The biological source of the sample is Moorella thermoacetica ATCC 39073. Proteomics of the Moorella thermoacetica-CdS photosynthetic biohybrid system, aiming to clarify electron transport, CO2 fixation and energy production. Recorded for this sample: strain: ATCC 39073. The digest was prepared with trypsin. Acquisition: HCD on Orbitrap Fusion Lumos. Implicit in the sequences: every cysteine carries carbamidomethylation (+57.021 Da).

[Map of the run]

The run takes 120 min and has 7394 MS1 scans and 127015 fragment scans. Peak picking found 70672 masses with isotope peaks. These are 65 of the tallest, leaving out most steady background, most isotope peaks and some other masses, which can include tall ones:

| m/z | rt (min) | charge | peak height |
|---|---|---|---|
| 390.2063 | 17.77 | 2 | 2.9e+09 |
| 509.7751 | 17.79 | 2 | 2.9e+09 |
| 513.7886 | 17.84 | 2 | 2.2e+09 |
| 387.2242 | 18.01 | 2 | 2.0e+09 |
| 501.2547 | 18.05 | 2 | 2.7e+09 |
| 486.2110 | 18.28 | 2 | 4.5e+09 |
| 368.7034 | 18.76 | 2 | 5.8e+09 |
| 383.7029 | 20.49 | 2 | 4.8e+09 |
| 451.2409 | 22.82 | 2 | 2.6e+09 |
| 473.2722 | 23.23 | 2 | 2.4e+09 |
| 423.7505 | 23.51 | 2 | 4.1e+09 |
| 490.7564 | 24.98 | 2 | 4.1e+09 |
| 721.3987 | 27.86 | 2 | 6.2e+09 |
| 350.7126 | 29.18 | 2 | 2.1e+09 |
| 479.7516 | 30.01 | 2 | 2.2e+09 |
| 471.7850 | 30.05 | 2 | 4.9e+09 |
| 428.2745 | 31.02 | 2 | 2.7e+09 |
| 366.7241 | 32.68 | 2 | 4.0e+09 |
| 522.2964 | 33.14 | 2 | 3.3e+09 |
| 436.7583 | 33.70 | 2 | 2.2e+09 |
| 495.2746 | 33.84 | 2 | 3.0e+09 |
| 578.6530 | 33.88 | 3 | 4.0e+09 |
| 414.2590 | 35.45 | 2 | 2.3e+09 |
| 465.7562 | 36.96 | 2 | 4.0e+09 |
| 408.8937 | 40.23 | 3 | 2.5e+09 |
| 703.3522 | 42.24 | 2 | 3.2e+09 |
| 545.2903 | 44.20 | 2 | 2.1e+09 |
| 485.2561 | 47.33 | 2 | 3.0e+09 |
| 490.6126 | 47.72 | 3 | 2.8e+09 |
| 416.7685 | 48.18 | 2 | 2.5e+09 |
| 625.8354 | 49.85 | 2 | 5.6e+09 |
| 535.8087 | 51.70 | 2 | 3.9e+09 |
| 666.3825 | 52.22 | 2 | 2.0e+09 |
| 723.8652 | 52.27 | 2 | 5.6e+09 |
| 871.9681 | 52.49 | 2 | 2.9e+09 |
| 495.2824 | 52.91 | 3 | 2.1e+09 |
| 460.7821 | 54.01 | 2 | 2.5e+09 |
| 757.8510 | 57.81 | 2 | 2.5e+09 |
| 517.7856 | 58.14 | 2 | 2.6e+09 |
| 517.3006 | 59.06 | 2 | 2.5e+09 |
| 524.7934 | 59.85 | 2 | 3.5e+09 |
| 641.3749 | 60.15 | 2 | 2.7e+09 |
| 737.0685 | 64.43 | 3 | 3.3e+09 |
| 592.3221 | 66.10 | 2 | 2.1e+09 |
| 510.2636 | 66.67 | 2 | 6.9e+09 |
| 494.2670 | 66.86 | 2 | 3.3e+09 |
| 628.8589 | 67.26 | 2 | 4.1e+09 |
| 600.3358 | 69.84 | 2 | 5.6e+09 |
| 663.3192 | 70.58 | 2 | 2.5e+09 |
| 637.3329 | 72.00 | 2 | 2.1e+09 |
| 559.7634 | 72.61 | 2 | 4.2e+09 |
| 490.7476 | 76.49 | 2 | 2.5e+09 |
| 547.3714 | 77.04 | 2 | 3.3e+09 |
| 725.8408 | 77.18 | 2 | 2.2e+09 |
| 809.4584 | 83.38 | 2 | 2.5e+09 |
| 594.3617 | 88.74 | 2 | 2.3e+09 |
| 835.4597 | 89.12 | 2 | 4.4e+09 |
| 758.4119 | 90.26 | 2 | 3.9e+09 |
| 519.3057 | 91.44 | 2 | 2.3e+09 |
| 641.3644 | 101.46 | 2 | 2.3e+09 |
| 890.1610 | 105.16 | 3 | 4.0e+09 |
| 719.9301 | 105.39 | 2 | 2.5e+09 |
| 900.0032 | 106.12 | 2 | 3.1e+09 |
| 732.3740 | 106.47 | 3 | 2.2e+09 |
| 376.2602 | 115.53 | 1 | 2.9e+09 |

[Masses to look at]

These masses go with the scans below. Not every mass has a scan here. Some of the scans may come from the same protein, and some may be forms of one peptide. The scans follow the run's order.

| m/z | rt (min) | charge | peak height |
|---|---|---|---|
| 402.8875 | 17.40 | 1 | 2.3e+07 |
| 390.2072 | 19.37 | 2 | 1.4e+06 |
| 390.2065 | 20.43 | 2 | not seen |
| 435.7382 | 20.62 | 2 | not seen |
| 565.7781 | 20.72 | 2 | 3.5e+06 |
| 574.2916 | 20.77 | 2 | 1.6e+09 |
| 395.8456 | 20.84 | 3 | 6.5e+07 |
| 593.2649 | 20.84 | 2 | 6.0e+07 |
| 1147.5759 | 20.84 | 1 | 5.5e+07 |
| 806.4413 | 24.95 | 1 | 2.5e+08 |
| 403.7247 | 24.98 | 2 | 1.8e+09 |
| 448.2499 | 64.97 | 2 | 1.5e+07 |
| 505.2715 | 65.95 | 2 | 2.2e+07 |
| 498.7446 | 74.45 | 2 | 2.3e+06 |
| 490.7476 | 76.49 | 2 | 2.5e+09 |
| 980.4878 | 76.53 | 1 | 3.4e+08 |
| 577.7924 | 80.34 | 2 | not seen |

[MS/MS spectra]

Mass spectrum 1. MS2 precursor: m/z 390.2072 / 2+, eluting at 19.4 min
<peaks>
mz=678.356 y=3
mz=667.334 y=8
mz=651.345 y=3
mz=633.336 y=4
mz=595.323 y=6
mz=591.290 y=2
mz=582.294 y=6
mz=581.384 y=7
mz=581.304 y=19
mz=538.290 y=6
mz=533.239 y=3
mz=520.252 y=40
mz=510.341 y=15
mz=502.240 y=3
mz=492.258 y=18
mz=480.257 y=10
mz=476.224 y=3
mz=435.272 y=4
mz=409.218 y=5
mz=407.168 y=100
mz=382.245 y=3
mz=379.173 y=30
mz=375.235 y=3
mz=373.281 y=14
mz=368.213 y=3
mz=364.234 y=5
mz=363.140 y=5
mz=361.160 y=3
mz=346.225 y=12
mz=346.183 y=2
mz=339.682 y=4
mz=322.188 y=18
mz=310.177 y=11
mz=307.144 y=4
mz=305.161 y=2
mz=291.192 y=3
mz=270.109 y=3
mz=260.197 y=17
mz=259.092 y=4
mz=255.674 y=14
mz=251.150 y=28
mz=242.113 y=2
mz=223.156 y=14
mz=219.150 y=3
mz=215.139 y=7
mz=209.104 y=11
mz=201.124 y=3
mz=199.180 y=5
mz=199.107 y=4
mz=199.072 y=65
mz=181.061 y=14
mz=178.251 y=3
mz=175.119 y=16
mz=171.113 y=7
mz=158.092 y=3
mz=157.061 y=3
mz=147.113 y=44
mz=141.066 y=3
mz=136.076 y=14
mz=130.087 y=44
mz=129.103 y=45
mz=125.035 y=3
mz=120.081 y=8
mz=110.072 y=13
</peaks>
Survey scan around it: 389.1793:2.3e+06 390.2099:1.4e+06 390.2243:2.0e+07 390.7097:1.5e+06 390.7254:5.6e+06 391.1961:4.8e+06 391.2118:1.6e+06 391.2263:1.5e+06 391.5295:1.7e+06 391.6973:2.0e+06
Explained peaks: 581.304 (y5); 322.188 (y2); 175.119 (y1); 480.257 (y4); 120.081 (immonium F); 171.113 (a2); 409.218 (y3); 339.682 (y6 2+); 199.107 (b2); 158.092 (y1-NH3); 678.356 (y6); 305.161 (y2-NH3)
Best candidate: TPTASFR - 0.90
Source protein: Pyruvate:ferredoxin oxidoreductase (Moth_0064, Q2RMD6)

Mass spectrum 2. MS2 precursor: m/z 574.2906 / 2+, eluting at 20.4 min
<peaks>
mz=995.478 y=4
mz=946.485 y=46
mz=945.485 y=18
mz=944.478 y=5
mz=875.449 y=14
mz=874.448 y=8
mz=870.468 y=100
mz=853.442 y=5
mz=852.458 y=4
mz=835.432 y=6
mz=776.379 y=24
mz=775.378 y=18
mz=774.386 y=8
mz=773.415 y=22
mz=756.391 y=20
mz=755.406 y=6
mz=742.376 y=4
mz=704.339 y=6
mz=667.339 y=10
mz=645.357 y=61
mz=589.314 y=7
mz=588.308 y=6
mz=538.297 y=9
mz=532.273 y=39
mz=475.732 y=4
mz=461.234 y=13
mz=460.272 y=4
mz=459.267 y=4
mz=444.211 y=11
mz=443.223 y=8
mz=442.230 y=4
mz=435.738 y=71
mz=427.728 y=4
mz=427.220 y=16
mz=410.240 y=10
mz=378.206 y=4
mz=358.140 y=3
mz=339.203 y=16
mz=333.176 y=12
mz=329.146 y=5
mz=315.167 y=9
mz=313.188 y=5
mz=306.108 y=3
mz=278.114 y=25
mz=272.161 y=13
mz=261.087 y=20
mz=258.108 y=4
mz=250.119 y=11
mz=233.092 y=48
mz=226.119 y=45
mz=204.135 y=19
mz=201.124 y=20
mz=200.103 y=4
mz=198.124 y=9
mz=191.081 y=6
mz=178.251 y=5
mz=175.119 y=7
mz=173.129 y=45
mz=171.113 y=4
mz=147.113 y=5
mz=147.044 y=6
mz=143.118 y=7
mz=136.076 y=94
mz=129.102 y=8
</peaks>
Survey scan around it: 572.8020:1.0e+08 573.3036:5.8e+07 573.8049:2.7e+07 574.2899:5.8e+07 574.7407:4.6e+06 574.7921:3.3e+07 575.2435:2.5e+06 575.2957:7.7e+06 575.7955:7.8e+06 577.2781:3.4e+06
Explained peaks: 870.468 (y8); 136.076 (immonium Y); 435.738 (y8 2+); 645.357 (y6); 226.119 (PQ internal); 532.273 (y5); 278.114 (b2); 773.415 (y7); 261.087 (b2-NH3); 756.391 (y7-NH3); 204.135 (y2); 427.220 (y8-NH3 2+); 339.203 (PQL internal); 461.234 (y4); 333.176 (y3); 444.211 (y4-NH3); 250.119 (a2); 410.240 (PQLA internal); 667.339 (PQLAQE internal); 315.167 (y3-H2O); 538.297 (PQLAQ internal); 198.124 (PQ-CO internal); 129.102 (y1-H2O); 443.223 (y4-H2O); 755.406 (y7-H2O); 853.442 (y8-NH3); 147.113 (y1); 313.188 (QLA internal); 329.146 (AQE internal); 852.458 (y8-H2O); 442.230 (LAQE internal); 378.206 (y7-H2O 2+); 258.108 (QE internal); 200.103 (AQ internal); 358.140 (b3-NH3)
Best candidate: YNPQLAQEGK - 0.99
Source protein: Pyruvate:ferredoxin oxidoreductase (Moth_0064, Q2RMD6)
Probably mixed in: TVAVADEQGVR/2 at m/z 572.80, with 175.119 (y1); 201.124 (b2); 272.161 (b3); 459.267 (y4); 588.308 (y5); 944.478 (y9)

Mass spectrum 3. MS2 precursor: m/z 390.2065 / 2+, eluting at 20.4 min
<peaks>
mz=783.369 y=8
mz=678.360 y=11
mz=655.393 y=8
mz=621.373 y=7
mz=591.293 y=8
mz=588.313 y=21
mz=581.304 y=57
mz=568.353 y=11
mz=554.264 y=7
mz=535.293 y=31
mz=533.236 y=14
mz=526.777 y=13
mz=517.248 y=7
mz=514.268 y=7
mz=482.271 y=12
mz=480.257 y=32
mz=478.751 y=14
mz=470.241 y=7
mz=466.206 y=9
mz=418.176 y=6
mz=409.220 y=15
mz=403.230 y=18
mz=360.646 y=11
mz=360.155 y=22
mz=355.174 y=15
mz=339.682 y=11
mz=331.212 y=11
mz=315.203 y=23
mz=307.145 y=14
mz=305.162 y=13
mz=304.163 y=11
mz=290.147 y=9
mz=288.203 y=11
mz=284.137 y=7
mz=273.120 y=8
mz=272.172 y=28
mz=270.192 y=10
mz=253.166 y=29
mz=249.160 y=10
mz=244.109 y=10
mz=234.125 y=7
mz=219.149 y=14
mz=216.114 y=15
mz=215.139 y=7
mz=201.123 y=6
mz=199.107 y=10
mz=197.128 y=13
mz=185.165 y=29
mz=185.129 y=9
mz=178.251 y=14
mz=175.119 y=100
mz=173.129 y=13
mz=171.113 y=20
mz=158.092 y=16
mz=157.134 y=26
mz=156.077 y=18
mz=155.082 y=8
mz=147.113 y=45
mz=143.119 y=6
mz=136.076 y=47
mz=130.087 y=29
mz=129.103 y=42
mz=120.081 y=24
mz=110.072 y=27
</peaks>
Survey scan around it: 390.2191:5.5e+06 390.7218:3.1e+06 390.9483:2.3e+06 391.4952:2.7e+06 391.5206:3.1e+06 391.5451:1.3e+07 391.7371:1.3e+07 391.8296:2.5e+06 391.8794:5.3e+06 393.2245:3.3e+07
Same precursor as scan 1. The peaks in common include that scan's b2, y1, y3, y4, y5, y6 and y6 2+.
Explained peaks: 175.119 (y1); 581.304 (y5); 480.257 (y4); 120.081 (immonium F); 171.113 (a2); 158.092 (y1-NH3); 409.220 (y3); 305.162 (y2-NH3); 678.360 (y6); 339.682 (y6 2+); 199.107 (b2)
Best candidate: TPTASFR - 0.99
Source protein: Pyruvate:ferredoxin oxidoreductase (Moth_0064, Q2RMD6)

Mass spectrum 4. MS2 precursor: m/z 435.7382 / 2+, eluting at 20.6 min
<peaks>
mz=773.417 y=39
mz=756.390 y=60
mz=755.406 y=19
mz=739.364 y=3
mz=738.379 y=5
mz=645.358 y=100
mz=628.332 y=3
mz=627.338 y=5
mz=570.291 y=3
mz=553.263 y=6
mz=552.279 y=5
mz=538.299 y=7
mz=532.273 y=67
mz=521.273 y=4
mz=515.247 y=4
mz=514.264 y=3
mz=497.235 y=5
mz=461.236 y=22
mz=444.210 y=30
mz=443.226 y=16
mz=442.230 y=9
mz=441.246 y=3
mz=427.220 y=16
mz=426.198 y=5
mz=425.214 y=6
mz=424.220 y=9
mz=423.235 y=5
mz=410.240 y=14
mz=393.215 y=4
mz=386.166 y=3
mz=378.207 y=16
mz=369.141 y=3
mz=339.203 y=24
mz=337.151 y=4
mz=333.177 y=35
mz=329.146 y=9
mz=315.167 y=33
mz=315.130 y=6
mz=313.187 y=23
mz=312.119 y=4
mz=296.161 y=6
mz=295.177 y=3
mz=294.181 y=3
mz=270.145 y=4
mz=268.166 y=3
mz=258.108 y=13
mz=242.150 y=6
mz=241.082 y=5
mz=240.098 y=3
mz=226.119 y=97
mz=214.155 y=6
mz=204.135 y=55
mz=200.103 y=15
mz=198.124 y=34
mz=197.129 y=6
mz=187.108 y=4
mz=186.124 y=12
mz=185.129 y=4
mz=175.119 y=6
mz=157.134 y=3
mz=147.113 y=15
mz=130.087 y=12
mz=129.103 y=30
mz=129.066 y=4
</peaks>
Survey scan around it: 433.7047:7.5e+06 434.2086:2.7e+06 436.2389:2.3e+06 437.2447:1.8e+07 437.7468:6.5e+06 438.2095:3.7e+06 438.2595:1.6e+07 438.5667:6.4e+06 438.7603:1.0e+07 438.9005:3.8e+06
Against scan 2, this peptide measures about 277.10 Da lighter. Recurring here: scan 2's y1, y2, y3, y4, y5, y6 and y7.
Explained peaks: 645.358 (y6); 226.119 (b2); 532.273 (y5); 756.390 (y7-NH3); 204.135 (y2); 773.417 (y7); 333.177 (y3); 198.124 (a2); 315.167 (y3-H2O); 129.103 (y1-H2O); 444.210 (y4-NH3); 339.203 (b3); 313.187 (QLA internal); 461.236 (y4); 755.406 (y7-H2O); 427.220 (prec-NH3 2+); 443.226 (y4-H2O); 378.207 (y7-H2O 2+); 147.113 (y1); 200.103 (AQ internal); 410.240 (b4); 258.108 (QE internal); 186.124 (y2-H2O); 130.087 (y1-NH3); 329.146 (AQE internal); 442.230 (LAQE internal); 538.299 (b5); 242.150 (QL internal); 214.155 (QL-CO internal); 315.130 (QEG internal); 521.273 (b5-NH3); 185.129 (LA internal); 515.247 (y5-NH3); 187.108 (y2-NH3); 393.215 (b4-NH3); 628.332 (y6-NH3); 514.264 (y5-H2O); 386.166 (AQEG internal); 441.246 (QLAQ internal); 240.098 (QE-H2O internal); 157.134 (LA-CO internal)
Best candidate: PQLAQEGK - 0.99
Source protein: Pyruvate:ferredoxin oxidoreductase (Moth_0064, Q2RMD6)

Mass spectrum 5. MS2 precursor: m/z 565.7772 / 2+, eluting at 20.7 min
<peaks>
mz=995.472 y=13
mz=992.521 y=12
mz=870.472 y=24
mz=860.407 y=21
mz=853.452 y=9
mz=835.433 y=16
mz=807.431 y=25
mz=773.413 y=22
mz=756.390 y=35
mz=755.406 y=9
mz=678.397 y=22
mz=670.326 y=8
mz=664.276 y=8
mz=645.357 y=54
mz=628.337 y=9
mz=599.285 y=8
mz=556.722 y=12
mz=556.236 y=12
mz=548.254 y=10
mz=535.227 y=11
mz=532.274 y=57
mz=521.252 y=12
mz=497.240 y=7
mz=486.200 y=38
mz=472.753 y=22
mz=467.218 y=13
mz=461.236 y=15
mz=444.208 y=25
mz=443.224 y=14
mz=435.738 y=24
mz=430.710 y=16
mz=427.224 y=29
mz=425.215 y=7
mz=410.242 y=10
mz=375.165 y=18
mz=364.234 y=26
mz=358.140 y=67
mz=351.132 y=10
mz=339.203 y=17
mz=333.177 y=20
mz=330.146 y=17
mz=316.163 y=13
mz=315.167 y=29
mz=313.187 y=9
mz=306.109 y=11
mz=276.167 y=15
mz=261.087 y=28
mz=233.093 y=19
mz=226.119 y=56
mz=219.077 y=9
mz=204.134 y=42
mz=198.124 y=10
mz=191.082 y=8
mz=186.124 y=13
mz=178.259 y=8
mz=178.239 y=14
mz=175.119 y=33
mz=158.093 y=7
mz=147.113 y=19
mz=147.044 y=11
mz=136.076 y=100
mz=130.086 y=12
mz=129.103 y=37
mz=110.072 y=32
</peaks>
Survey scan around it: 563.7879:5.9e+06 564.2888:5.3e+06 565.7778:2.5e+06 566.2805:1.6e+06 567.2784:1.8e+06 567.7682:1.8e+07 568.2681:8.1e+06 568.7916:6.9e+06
Against scan 2, this peptide measures about 17.03 Da lighter. Recurring here: scan 2's y2, y3, y4, y5, y6, y7, y8 and y8 2+. Moved by the same mass: that scan's b2 to 261.087.
Explained peaks: 136.076 (immonium Y); 358.140 (b3); 532.274 (y5); 226.119 (PQ internal); 645.357 (y6); 204.134 (y2); 486.200 (b4); 129.103 (y1-H2O); 756.390 (y7-NH3); 427.224 (y8-NH3 2+); 315.167 (y3-H2O); 261.087 (b2); 444.208 (y4-NH3); 870.472 (y8); 435.738 (y8 2+); 773.413 (y7); 333.177 (y3); 147.113 (y1); 233.093 (a2); 330.146 (a3); 339.203 (PQL internal); 461.236 (y4); 443.224 (y4-H2O); 186.124 (y2-H2O); 130.086 (y1-NH3); 410.242 (PQLA internal); 198.124 (PQ-CO internal); 313.187 (QLA internal); 755.406 (y7-H2O); 628.337 (y6-NH3); 670.326 (b6); 599.285 (b5)
Best candidate: YN[-17.0265]PQLAQEGK - 0.75; or another sequence or form - 0.25
Source protein: Pyruvate:ferredoxin oxidoreductase (Moth_0064, Q2RMD6), if the peptide is right

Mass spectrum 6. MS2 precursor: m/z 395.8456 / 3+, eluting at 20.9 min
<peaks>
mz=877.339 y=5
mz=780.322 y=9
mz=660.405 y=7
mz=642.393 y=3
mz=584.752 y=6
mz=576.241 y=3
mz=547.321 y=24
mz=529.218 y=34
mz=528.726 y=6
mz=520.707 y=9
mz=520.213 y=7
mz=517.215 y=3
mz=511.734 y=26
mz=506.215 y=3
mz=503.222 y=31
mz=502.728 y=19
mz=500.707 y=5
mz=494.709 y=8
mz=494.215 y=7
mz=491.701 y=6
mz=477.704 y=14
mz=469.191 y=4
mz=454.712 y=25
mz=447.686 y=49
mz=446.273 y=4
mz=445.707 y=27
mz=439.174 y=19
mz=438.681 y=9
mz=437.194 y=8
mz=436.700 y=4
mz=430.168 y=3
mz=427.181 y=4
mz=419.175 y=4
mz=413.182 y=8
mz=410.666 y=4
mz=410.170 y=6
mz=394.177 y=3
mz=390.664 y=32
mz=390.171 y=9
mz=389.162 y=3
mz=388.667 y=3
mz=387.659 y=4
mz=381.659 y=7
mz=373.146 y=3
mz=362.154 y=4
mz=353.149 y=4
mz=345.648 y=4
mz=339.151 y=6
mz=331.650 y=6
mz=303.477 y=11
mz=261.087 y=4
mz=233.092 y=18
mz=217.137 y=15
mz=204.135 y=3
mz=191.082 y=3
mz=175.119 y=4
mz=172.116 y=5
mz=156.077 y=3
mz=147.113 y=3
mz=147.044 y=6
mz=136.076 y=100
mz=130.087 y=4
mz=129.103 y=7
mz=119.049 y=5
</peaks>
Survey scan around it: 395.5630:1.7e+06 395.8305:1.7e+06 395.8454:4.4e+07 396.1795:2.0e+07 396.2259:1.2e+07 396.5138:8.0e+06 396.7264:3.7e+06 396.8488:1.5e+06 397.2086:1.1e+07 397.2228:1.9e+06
Relative to scan 2, the neutral mass is about 37.95 Da heavier. The peaks in common include scan 2's y1 and y2. Moved by the same mass, divided by the ion's charge: that scan's y8 2+ to 454.712.
Explained peaks: 136.076 (immonium Y); 503.222 (b4); 445.707 (y8-H2O 2+); 511.734 (y9 2+); 454.712 (y8 2+); 502.728 (y9-H2O 2+); 303.477 (y8 3+); 390.171 (prec-NH3 3+); 129.103 (y1-H2O); 130.087 (y1-NH3); 261.087 (b2-NH3); 147.113 (y1); 204.135 (y2)
Best candidate: YNPQLAQEGK with a calcium ion in place of two protons (+37.947 Da); the site is not settled - 0.90
Source protein: Pyruvate:ferredoxin oxidoreductase (Moth_0064, Q2RMD6)

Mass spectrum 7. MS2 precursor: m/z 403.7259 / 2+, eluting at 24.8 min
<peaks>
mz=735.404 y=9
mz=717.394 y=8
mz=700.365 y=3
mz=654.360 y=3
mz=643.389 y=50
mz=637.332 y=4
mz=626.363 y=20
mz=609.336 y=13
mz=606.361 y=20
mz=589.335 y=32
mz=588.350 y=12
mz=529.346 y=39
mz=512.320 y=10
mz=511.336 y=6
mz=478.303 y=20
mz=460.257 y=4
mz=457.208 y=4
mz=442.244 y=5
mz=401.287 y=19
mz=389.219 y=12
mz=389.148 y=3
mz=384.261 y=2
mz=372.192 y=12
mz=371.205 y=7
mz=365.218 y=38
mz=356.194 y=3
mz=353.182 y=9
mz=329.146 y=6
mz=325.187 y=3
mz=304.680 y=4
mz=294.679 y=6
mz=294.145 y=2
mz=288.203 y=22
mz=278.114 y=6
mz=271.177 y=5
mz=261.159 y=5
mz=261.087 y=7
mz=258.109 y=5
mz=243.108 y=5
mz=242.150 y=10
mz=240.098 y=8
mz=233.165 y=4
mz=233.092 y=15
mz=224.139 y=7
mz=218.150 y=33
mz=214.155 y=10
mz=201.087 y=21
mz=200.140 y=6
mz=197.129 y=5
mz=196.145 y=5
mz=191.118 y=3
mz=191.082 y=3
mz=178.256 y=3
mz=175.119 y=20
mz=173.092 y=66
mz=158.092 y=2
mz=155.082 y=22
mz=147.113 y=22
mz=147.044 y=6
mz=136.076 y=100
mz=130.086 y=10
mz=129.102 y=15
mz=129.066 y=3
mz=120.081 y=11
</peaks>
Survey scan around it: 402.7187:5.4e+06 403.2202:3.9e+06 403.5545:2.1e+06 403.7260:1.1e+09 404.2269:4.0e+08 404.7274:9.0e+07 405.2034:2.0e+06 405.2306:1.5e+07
Explained peaks: 173.092 (a2); 365.218 (y3); 218.150 (y2); 589.335 (y5-NH3); 147.113 (y1); 201.087 (b2); 478.303 (y4); 606.361 (y5); 129.102 (y1-H2O); 389.219 (QLF internal); 120.081 (immonium F); 130.086 (y1-NH3); 735.404 (y6); 717.394 (y6-H2O); 200.140 (y2-H2O); 329.146 (b3); 460.257 (QLFA internal)
Best candidate: AEQLFAK - 0.99
Source protein: Pyruvate:ferredoxin oxidoreductase (Moth_0064, Q2RMD6)

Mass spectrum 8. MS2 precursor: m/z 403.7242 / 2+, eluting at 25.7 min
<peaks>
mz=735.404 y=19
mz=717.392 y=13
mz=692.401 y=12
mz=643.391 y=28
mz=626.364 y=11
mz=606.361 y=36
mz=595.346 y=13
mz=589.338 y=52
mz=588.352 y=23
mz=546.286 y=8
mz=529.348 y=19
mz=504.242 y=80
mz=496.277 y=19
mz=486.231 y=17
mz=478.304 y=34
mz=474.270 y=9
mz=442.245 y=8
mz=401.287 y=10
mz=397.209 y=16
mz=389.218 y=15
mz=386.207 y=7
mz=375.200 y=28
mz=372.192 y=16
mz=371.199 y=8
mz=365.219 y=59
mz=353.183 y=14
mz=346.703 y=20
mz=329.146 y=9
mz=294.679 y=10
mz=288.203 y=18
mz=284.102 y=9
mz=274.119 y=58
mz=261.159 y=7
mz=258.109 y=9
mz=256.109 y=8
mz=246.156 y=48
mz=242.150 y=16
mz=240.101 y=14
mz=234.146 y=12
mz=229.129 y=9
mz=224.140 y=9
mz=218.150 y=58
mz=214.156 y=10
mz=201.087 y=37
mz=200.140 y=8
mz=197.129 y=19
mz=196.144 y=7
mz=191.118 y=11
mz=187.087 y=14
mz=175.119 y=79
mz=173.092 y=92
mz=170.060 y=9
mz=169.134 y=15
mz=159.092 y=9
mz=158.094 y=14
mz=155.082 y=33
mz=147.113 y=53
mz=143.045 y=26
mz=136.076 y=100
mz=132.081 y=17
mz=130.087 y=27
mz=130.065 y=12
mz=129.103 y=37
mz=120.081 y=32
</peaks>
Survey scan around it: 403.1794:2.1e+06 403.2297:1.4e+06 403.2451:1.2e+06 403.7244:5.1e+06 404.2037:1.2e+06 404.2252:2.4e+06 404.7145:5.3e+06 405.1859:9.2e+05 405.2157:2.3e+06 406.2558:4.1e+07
Same precursor as scan 7. Shared peaks include scan 7's b2, b3, y1, y2, y3, y4, y5 and y6.
Explained peaks: 173.092 (a2); 365.219 (y3); 218.150 (y2); 147.113 (y1); 589.338 (y5-NH3); 129.103 (y1-H2O); 201.087 (b2); 606.361 (y5); 478.304 (y4); 120.081 (immonium F); 130.087 (y1-NH3); 735.404 (y6); 389.218 (QLF internal); 717.392 (y6-H2O); 329.146 (b3); 200.140 (y2-H2O)
Best candidate: AEQLFAK - 0.99
Source protein: Pyruvate:ferredoxin oxidoreductase (Moth_0064, Q2RMD6)
Probably mixed in: IPVVYSK/2 at m/z 403.24, with 234.146 (y2); 397.209 (y3); 496.277 (y4); 595.346 (y5); 692.401 (y6)

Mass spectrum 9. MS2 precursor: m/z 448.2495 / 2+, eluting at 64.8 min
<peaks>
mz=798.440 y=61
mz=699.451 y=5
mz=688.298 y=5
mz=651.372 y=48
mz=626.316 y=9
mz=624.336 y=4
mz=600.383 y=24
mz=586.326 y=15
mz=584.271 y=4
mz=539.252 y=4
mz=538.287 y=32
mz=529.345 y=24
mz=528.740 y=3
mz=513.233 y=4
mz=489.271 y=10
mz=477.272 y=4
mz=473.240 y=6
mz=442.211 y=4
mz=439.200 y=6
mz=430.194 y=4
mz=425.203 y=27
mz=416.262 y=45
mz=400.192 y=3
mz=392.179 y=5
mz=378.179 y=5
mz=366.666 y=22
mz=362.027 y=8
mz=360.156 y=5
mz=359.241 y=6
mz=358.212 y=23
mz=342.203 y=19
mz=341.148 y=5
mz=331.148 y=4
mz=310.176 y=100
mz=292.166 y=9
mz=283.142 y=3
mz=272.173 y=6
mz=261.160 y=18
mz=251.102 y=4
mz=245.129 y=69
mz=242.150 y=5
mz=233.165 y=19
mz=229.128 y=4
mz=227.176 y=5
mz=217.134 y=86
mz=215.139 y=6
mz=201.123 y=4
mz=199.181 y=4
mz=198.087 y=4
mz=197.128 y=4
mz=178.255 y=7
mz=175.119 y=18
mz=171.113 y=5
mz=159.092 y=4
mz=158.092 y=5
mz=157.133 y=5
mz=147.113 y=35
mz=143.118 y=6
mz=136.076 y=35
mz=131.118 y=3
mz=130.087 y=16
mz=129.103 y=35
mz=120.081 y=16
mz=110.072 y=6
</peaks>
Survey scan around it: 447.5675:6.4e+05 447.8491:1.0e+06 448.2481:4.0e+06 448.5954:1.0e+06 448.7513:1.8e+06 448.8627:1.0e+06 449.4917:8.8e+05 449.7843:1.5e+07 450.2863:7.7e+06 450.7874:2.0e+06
Explained peaks: 310.176 (y2); 217.134 (a2); 245.129 (b2); 798.440 (y6); 651.372 (y5); 129.103 (y1-H2O); 147.113 (y1); 136.076 (immonium Y); 538.287 (y4); 425.203 (y3); 358.212 (b3); 233.165 (FI-CO internal); 342.203 (ILD internal); 261.160 (FI internal); 130.087 (y1-NH3); 120.081 (immonium F); 586.326 (b5); 489.271 (FILD internal); 292.166 (y2-H2O); 392.179 (LDY internal); 227.176 (IL internal); 199.181 (IL-CO internal)
Best candidate: PFILDYK - 0.99
Source protein: Pyruvate:ferredoxin oxidoreductase (Moth_0064, Q2RMD6)

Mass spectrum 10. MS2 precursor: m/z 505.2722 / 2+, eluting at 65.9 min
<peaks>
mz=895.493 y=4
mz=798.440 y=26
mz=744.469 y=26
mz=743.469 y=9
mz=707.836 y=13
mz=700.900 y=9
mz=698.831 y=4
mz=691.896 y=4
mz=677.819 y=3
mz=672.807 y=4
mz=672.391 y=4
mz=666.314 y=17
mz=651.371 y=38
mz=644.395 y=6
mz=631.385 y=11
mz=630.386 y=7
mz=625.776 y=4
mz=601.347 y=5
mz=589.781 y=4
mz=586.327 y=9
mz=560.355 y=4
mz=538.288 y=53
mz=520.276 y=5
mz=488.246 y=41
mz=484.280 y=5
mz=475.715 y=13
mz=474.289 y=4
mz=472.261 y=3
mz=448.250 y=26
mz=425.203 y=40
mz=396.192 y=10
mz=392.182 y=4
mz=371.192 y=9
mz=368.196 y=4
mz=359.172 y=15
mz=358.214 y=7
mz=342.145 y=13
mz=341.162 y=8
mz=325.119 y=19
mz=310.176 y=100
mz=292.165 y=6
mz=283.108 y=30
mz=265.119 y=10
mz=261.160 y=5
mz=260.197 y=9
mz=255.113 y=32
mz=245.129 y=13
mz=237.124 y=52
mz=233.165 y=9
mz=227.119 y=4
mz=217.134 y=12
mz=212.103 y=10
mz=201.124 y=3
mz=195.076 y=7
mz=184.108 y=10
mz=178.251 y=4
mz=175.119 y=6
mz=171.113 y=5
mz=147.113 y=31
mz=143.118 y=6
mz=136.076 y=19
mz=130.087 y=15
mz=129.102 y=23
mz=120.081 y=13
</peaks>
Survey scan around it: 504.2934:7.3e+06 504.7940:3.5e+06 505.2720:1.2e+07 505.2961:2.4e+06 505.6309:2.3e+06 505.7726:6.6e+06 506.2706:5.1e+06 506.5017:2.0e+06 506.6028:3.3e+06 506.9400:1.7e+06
Compared with scan 9, this peptide measures about 114.05 Da heavier. Shared peaks include scan 9's y1, y2, y3, y4, y5 and y6. Shifted by that mass: that scan's b2 to 359.172 (b3 here), b3 to 472.261 (b4 here).
Explained peaks: 310.176 (y2); 538.288 (y4); 425.203 (y3); 651.371 (y5); 147.113 (y1); 798.440 (y6); 448.250 (y7 2+); 129.102 (y1-H2O); 136.076 (immonium Y); 130.087 (y1-NH3); 359.172 (b3); 342.145 (b3-NH3); 120.081 (immonium F); 245.129 (PF internal); 217.134 (PF-CO internal); 212.103 (b2); 184.108 (a2); 233.165 (FI-CO internal); 586.327 (PFILD internal); 341.162 (b3-H2O); 195.076 (b2-NH3); 358.214 (PFI internal); 292.165 (y2-H2O); 520.276 (y4-H2O); 261.160 (FI internal); 392.182 (LDY internal); 895.493 (y7); 472.261 (b4)
Best candidate: NPFILDYK - 0.99
Source protein: Pyruvate:ferredoxin oxidoreductase (Moth_0064, Q2RMD6)

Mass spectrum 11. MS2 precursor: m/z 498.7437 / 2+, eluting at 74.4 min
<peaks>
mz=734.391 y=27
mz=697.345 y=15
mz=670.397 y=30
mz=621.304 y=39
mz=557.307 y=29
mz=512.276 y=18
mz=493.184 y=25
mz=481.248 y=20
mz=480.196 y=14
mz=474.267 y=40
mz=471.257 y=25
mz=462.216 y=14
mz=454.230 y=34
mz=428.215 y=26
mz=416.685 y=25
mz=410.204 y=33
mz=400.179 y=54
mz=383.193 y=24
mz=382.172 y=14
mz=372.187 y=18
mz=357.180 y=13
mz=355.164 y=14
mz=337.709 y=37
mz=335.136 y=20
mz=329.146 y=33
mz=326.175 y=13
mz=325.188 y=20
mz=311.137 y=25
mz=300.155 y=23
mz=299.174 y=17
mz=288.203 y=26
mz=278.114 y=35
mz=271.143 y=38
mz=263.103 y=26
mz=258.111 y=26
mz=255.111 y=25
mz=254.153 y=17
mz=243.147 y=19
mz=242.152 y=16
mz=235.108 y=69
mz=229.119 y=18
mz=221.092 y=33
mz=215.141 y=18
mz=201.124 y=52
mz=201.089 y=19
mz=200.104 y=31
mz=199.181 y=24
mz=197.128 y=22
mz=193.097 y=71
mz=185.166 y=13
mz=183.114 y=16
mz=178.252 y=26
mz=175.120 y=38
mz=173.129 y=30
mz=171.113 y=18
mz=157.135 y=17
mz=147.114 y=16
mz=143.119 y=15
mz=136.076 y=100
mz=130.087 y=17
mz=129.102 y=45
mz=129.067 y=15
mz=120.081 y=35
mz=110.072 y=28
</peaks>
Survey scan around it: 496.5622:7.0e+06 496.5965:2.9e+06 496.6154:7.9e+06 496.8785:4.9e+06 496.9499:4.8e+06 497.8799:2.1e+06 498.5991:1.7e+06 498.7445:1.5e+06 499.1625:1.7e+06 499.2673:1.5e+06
Explained peaks: 235.108 (a2); 474.267 (y4); 621.304 (y5); 175.120 (y1); 120.081 (immonium F); 557.307 (y5-CH4SO); 734.391 (y6); 263.103 (b2); 288.203 (y2)
Best candidate: DFLM[+15.9949]GEIR - 0.99
Source protein: Pyruvate:ferredoxin oxidoreductase (Moth_0064, Q2RMD6)

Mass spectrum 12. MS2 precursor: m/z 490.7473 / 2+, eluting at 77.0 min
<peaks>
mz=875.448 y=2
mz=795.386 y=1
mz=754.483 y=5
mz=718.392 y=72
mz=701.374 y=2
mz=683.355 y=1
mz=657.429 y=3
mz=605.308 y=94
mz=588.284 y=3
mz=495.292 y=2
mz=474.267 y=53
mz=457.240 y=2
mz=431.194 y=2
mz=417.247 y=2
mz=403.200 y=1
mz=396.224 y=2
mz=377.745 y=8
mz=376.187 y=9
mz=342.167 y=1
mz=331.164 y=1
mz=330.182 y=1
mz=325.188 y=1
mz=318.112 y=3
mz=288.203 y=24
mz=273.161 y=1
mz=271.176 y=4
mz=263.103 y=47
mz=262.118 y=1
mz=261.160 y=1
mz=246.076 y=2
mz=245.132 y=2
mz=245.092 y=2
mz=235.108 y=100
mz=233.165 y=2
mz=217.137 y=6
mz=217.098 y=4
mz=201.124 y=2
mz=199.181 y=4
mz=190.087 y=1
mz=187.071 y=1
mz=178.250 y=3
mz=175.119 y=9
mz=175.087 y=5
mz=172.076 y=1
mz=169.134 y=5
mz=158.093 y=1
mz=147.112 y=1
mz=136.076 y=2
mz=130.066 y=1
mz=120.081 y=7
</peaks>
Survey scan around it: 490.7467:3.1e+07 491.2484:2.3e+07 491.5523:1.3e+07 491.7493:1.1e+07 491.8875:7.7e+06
Relative to scan 11, the neutral mass is about 15.99 Da lighter. Recurring here: that scan's b2, y1, y2 and y4. Moved by the same mass: scan 11's y5 to 605.308, y6 to 718.392.
Explained peaks: 235.108 (a2); 605.308 (y5); 718.392 (y6); 474.267 (y4); 263.103 (b2); 288.203 (y2); 175.119 (y1); 376.187 (b3); 120.081 (immonium F); 217.137 (LM-CO internal); 271.176 (y2-NH3); 588.284 (y5-NH3); 318.112 (MGE internal); 233.165 (FL-CO internal); 417.247 (y3); 457.240 (y4-NH3); 245.092 (b2-H2O); 431.194 (LMGE internal); 245.132 (LM internal); 261.160 (FL internal); 158.093 (y1-NH3); 187.071 (GE internal)
Best candidate: DFLMGEIR - 0.99
Source protein: Pyruvate:ferredoxin oxidoreductase (Moth_0064, Q2RMD6)

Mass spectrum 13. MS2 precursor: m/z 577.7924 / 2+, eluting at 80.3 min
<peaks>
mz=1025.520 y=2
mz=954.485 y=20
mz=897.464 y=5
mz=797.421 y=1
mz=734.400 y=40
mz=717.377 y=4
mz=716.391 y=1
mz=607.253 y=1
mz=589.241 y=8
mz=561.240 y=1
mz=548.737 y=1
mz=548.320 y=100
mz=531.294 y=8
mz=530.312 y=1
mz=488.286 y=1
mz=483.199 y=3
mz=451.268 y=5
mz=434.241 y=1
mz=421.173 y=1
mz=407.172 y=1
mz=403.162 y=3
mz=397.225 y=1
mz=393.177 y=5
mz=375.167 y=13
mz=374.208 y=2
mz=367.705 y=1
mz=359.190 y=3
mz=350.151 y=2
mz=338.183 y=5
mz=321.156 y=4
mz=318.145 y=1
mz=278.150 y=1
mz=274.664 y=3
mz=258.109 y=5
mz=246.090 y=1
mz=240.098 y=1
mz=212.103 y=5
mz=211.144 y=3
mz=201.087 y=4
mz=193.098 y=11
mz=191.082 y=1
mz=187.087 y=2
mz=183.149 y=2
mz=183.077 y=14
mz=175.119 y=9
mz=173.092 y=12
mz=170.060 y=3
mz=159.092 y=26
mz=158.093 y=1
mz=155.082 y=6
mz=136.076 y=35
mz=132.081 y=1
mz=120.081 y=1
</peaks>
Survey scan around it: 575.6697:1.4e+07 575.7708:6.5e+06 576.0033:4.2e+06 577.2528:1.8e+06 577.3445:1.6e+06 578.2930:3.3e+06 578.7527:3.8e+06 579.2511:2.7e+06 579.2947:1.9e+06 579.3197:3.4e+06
Explained peaks: 548.320 (y4); 734.400 (y5); 136.076 (immonium Y); 159.092 (immonium W); 954.485 (y7); 183.077 (b2-H2O); 173.092 (a2); 175.119 (y1); 589.241 (b5-H2O); 531.294 (y4-NH3); 258.109 (b3); 338.183 (y2); 897.464 (y6); 393.177 (a4); 451.268 (y3); 321.156 (y2-NH3); 201.087 (b2); 717.377 (y5-NH3); 403.162 (b4-H2O); 211.144 (PL internal); 274.664 (y4 2+); 359.190 (y5-NH3 2+); 183.149 (PL-CO internal); 374.208 (PLY internal); 1025.520 (y8); 350.151 (YW internal); 240.098 (b3-H2O); 367.705 (y5 2+); 421.173 (b4); 607.253 (b5); 397.225 (WPL internal); 407.172 (GYW internal); 530.312 (y4-H2O); 158.093 (y1-NH3); 434.241 (y3-NH3)
Best candidate: EAGYWPLYR - 0.90
Source protein: Pyruvate:ferredoxin oxidoreductase (Moth_0064, Q2RMD6)

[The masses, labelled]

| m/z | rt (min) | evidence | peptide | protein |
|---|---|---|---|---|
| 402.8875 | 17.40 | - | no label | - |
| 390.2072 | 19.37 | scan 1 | TPTASFR | Moth_0064 |
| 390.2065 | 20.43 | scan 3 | TPTASFR | Moth_0064 |
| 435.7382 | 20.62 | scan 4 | PQLAQEGK | Moth_0064 |
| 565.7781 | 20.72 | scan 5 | YN[-17.0265]PQLAQEGK (uncertain) | Moth_0064, if the peptide is right |
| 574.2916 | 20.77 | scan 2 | YNPQLAQEGK | Moth_0064 |
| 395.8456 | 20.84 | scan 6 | YNPQLAQEGK + a calcium ion in place of two protons (+37.947 Da) (site open) | Moth_0064 |
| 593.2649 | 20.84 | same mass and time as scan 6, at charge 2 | YNPQLAQEGK plus a calcium ion in place of two protons (+37.947 Da), site not determined | Moth_0064 |
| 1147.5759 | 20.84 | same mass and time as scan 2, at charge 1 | YNPQLAQEGK | Moth_0064 |
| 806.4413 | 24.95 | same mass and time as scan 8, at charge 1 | AEQLFAK | Moth_0064 |
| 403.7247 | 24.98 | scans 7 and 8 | AEQLFAK | Moth_0064 |
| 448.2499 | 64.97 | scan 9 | PFILDYK | Moth_0064 |
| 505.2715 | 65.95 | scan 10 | NPFILDYK | Moth_0064 |
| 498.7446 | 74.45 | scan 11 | DFLM[+15.9949]GEIR | Moth_0064 |
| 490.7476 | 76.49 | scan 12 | DFLMGEIR | Moth_0064 |
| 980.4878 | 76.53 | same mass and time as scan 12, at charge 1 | DFLMGEIR | Moth_0064 |
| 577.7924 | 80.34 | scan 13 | EAGYWPLYR | Moth_0064 |

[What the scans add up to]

- Scans 1, 2, 3, 4, 6, 7, 8, 9, 10, 11, 12 and 13: 8 peptides of Pyruvate:ferredoxin oxidoreductase (Moth_0064, Q2RMD6). These scans cover residues 1094-1135 and 1147-1153 of its 1171 residues. Scan 5 may belong here too.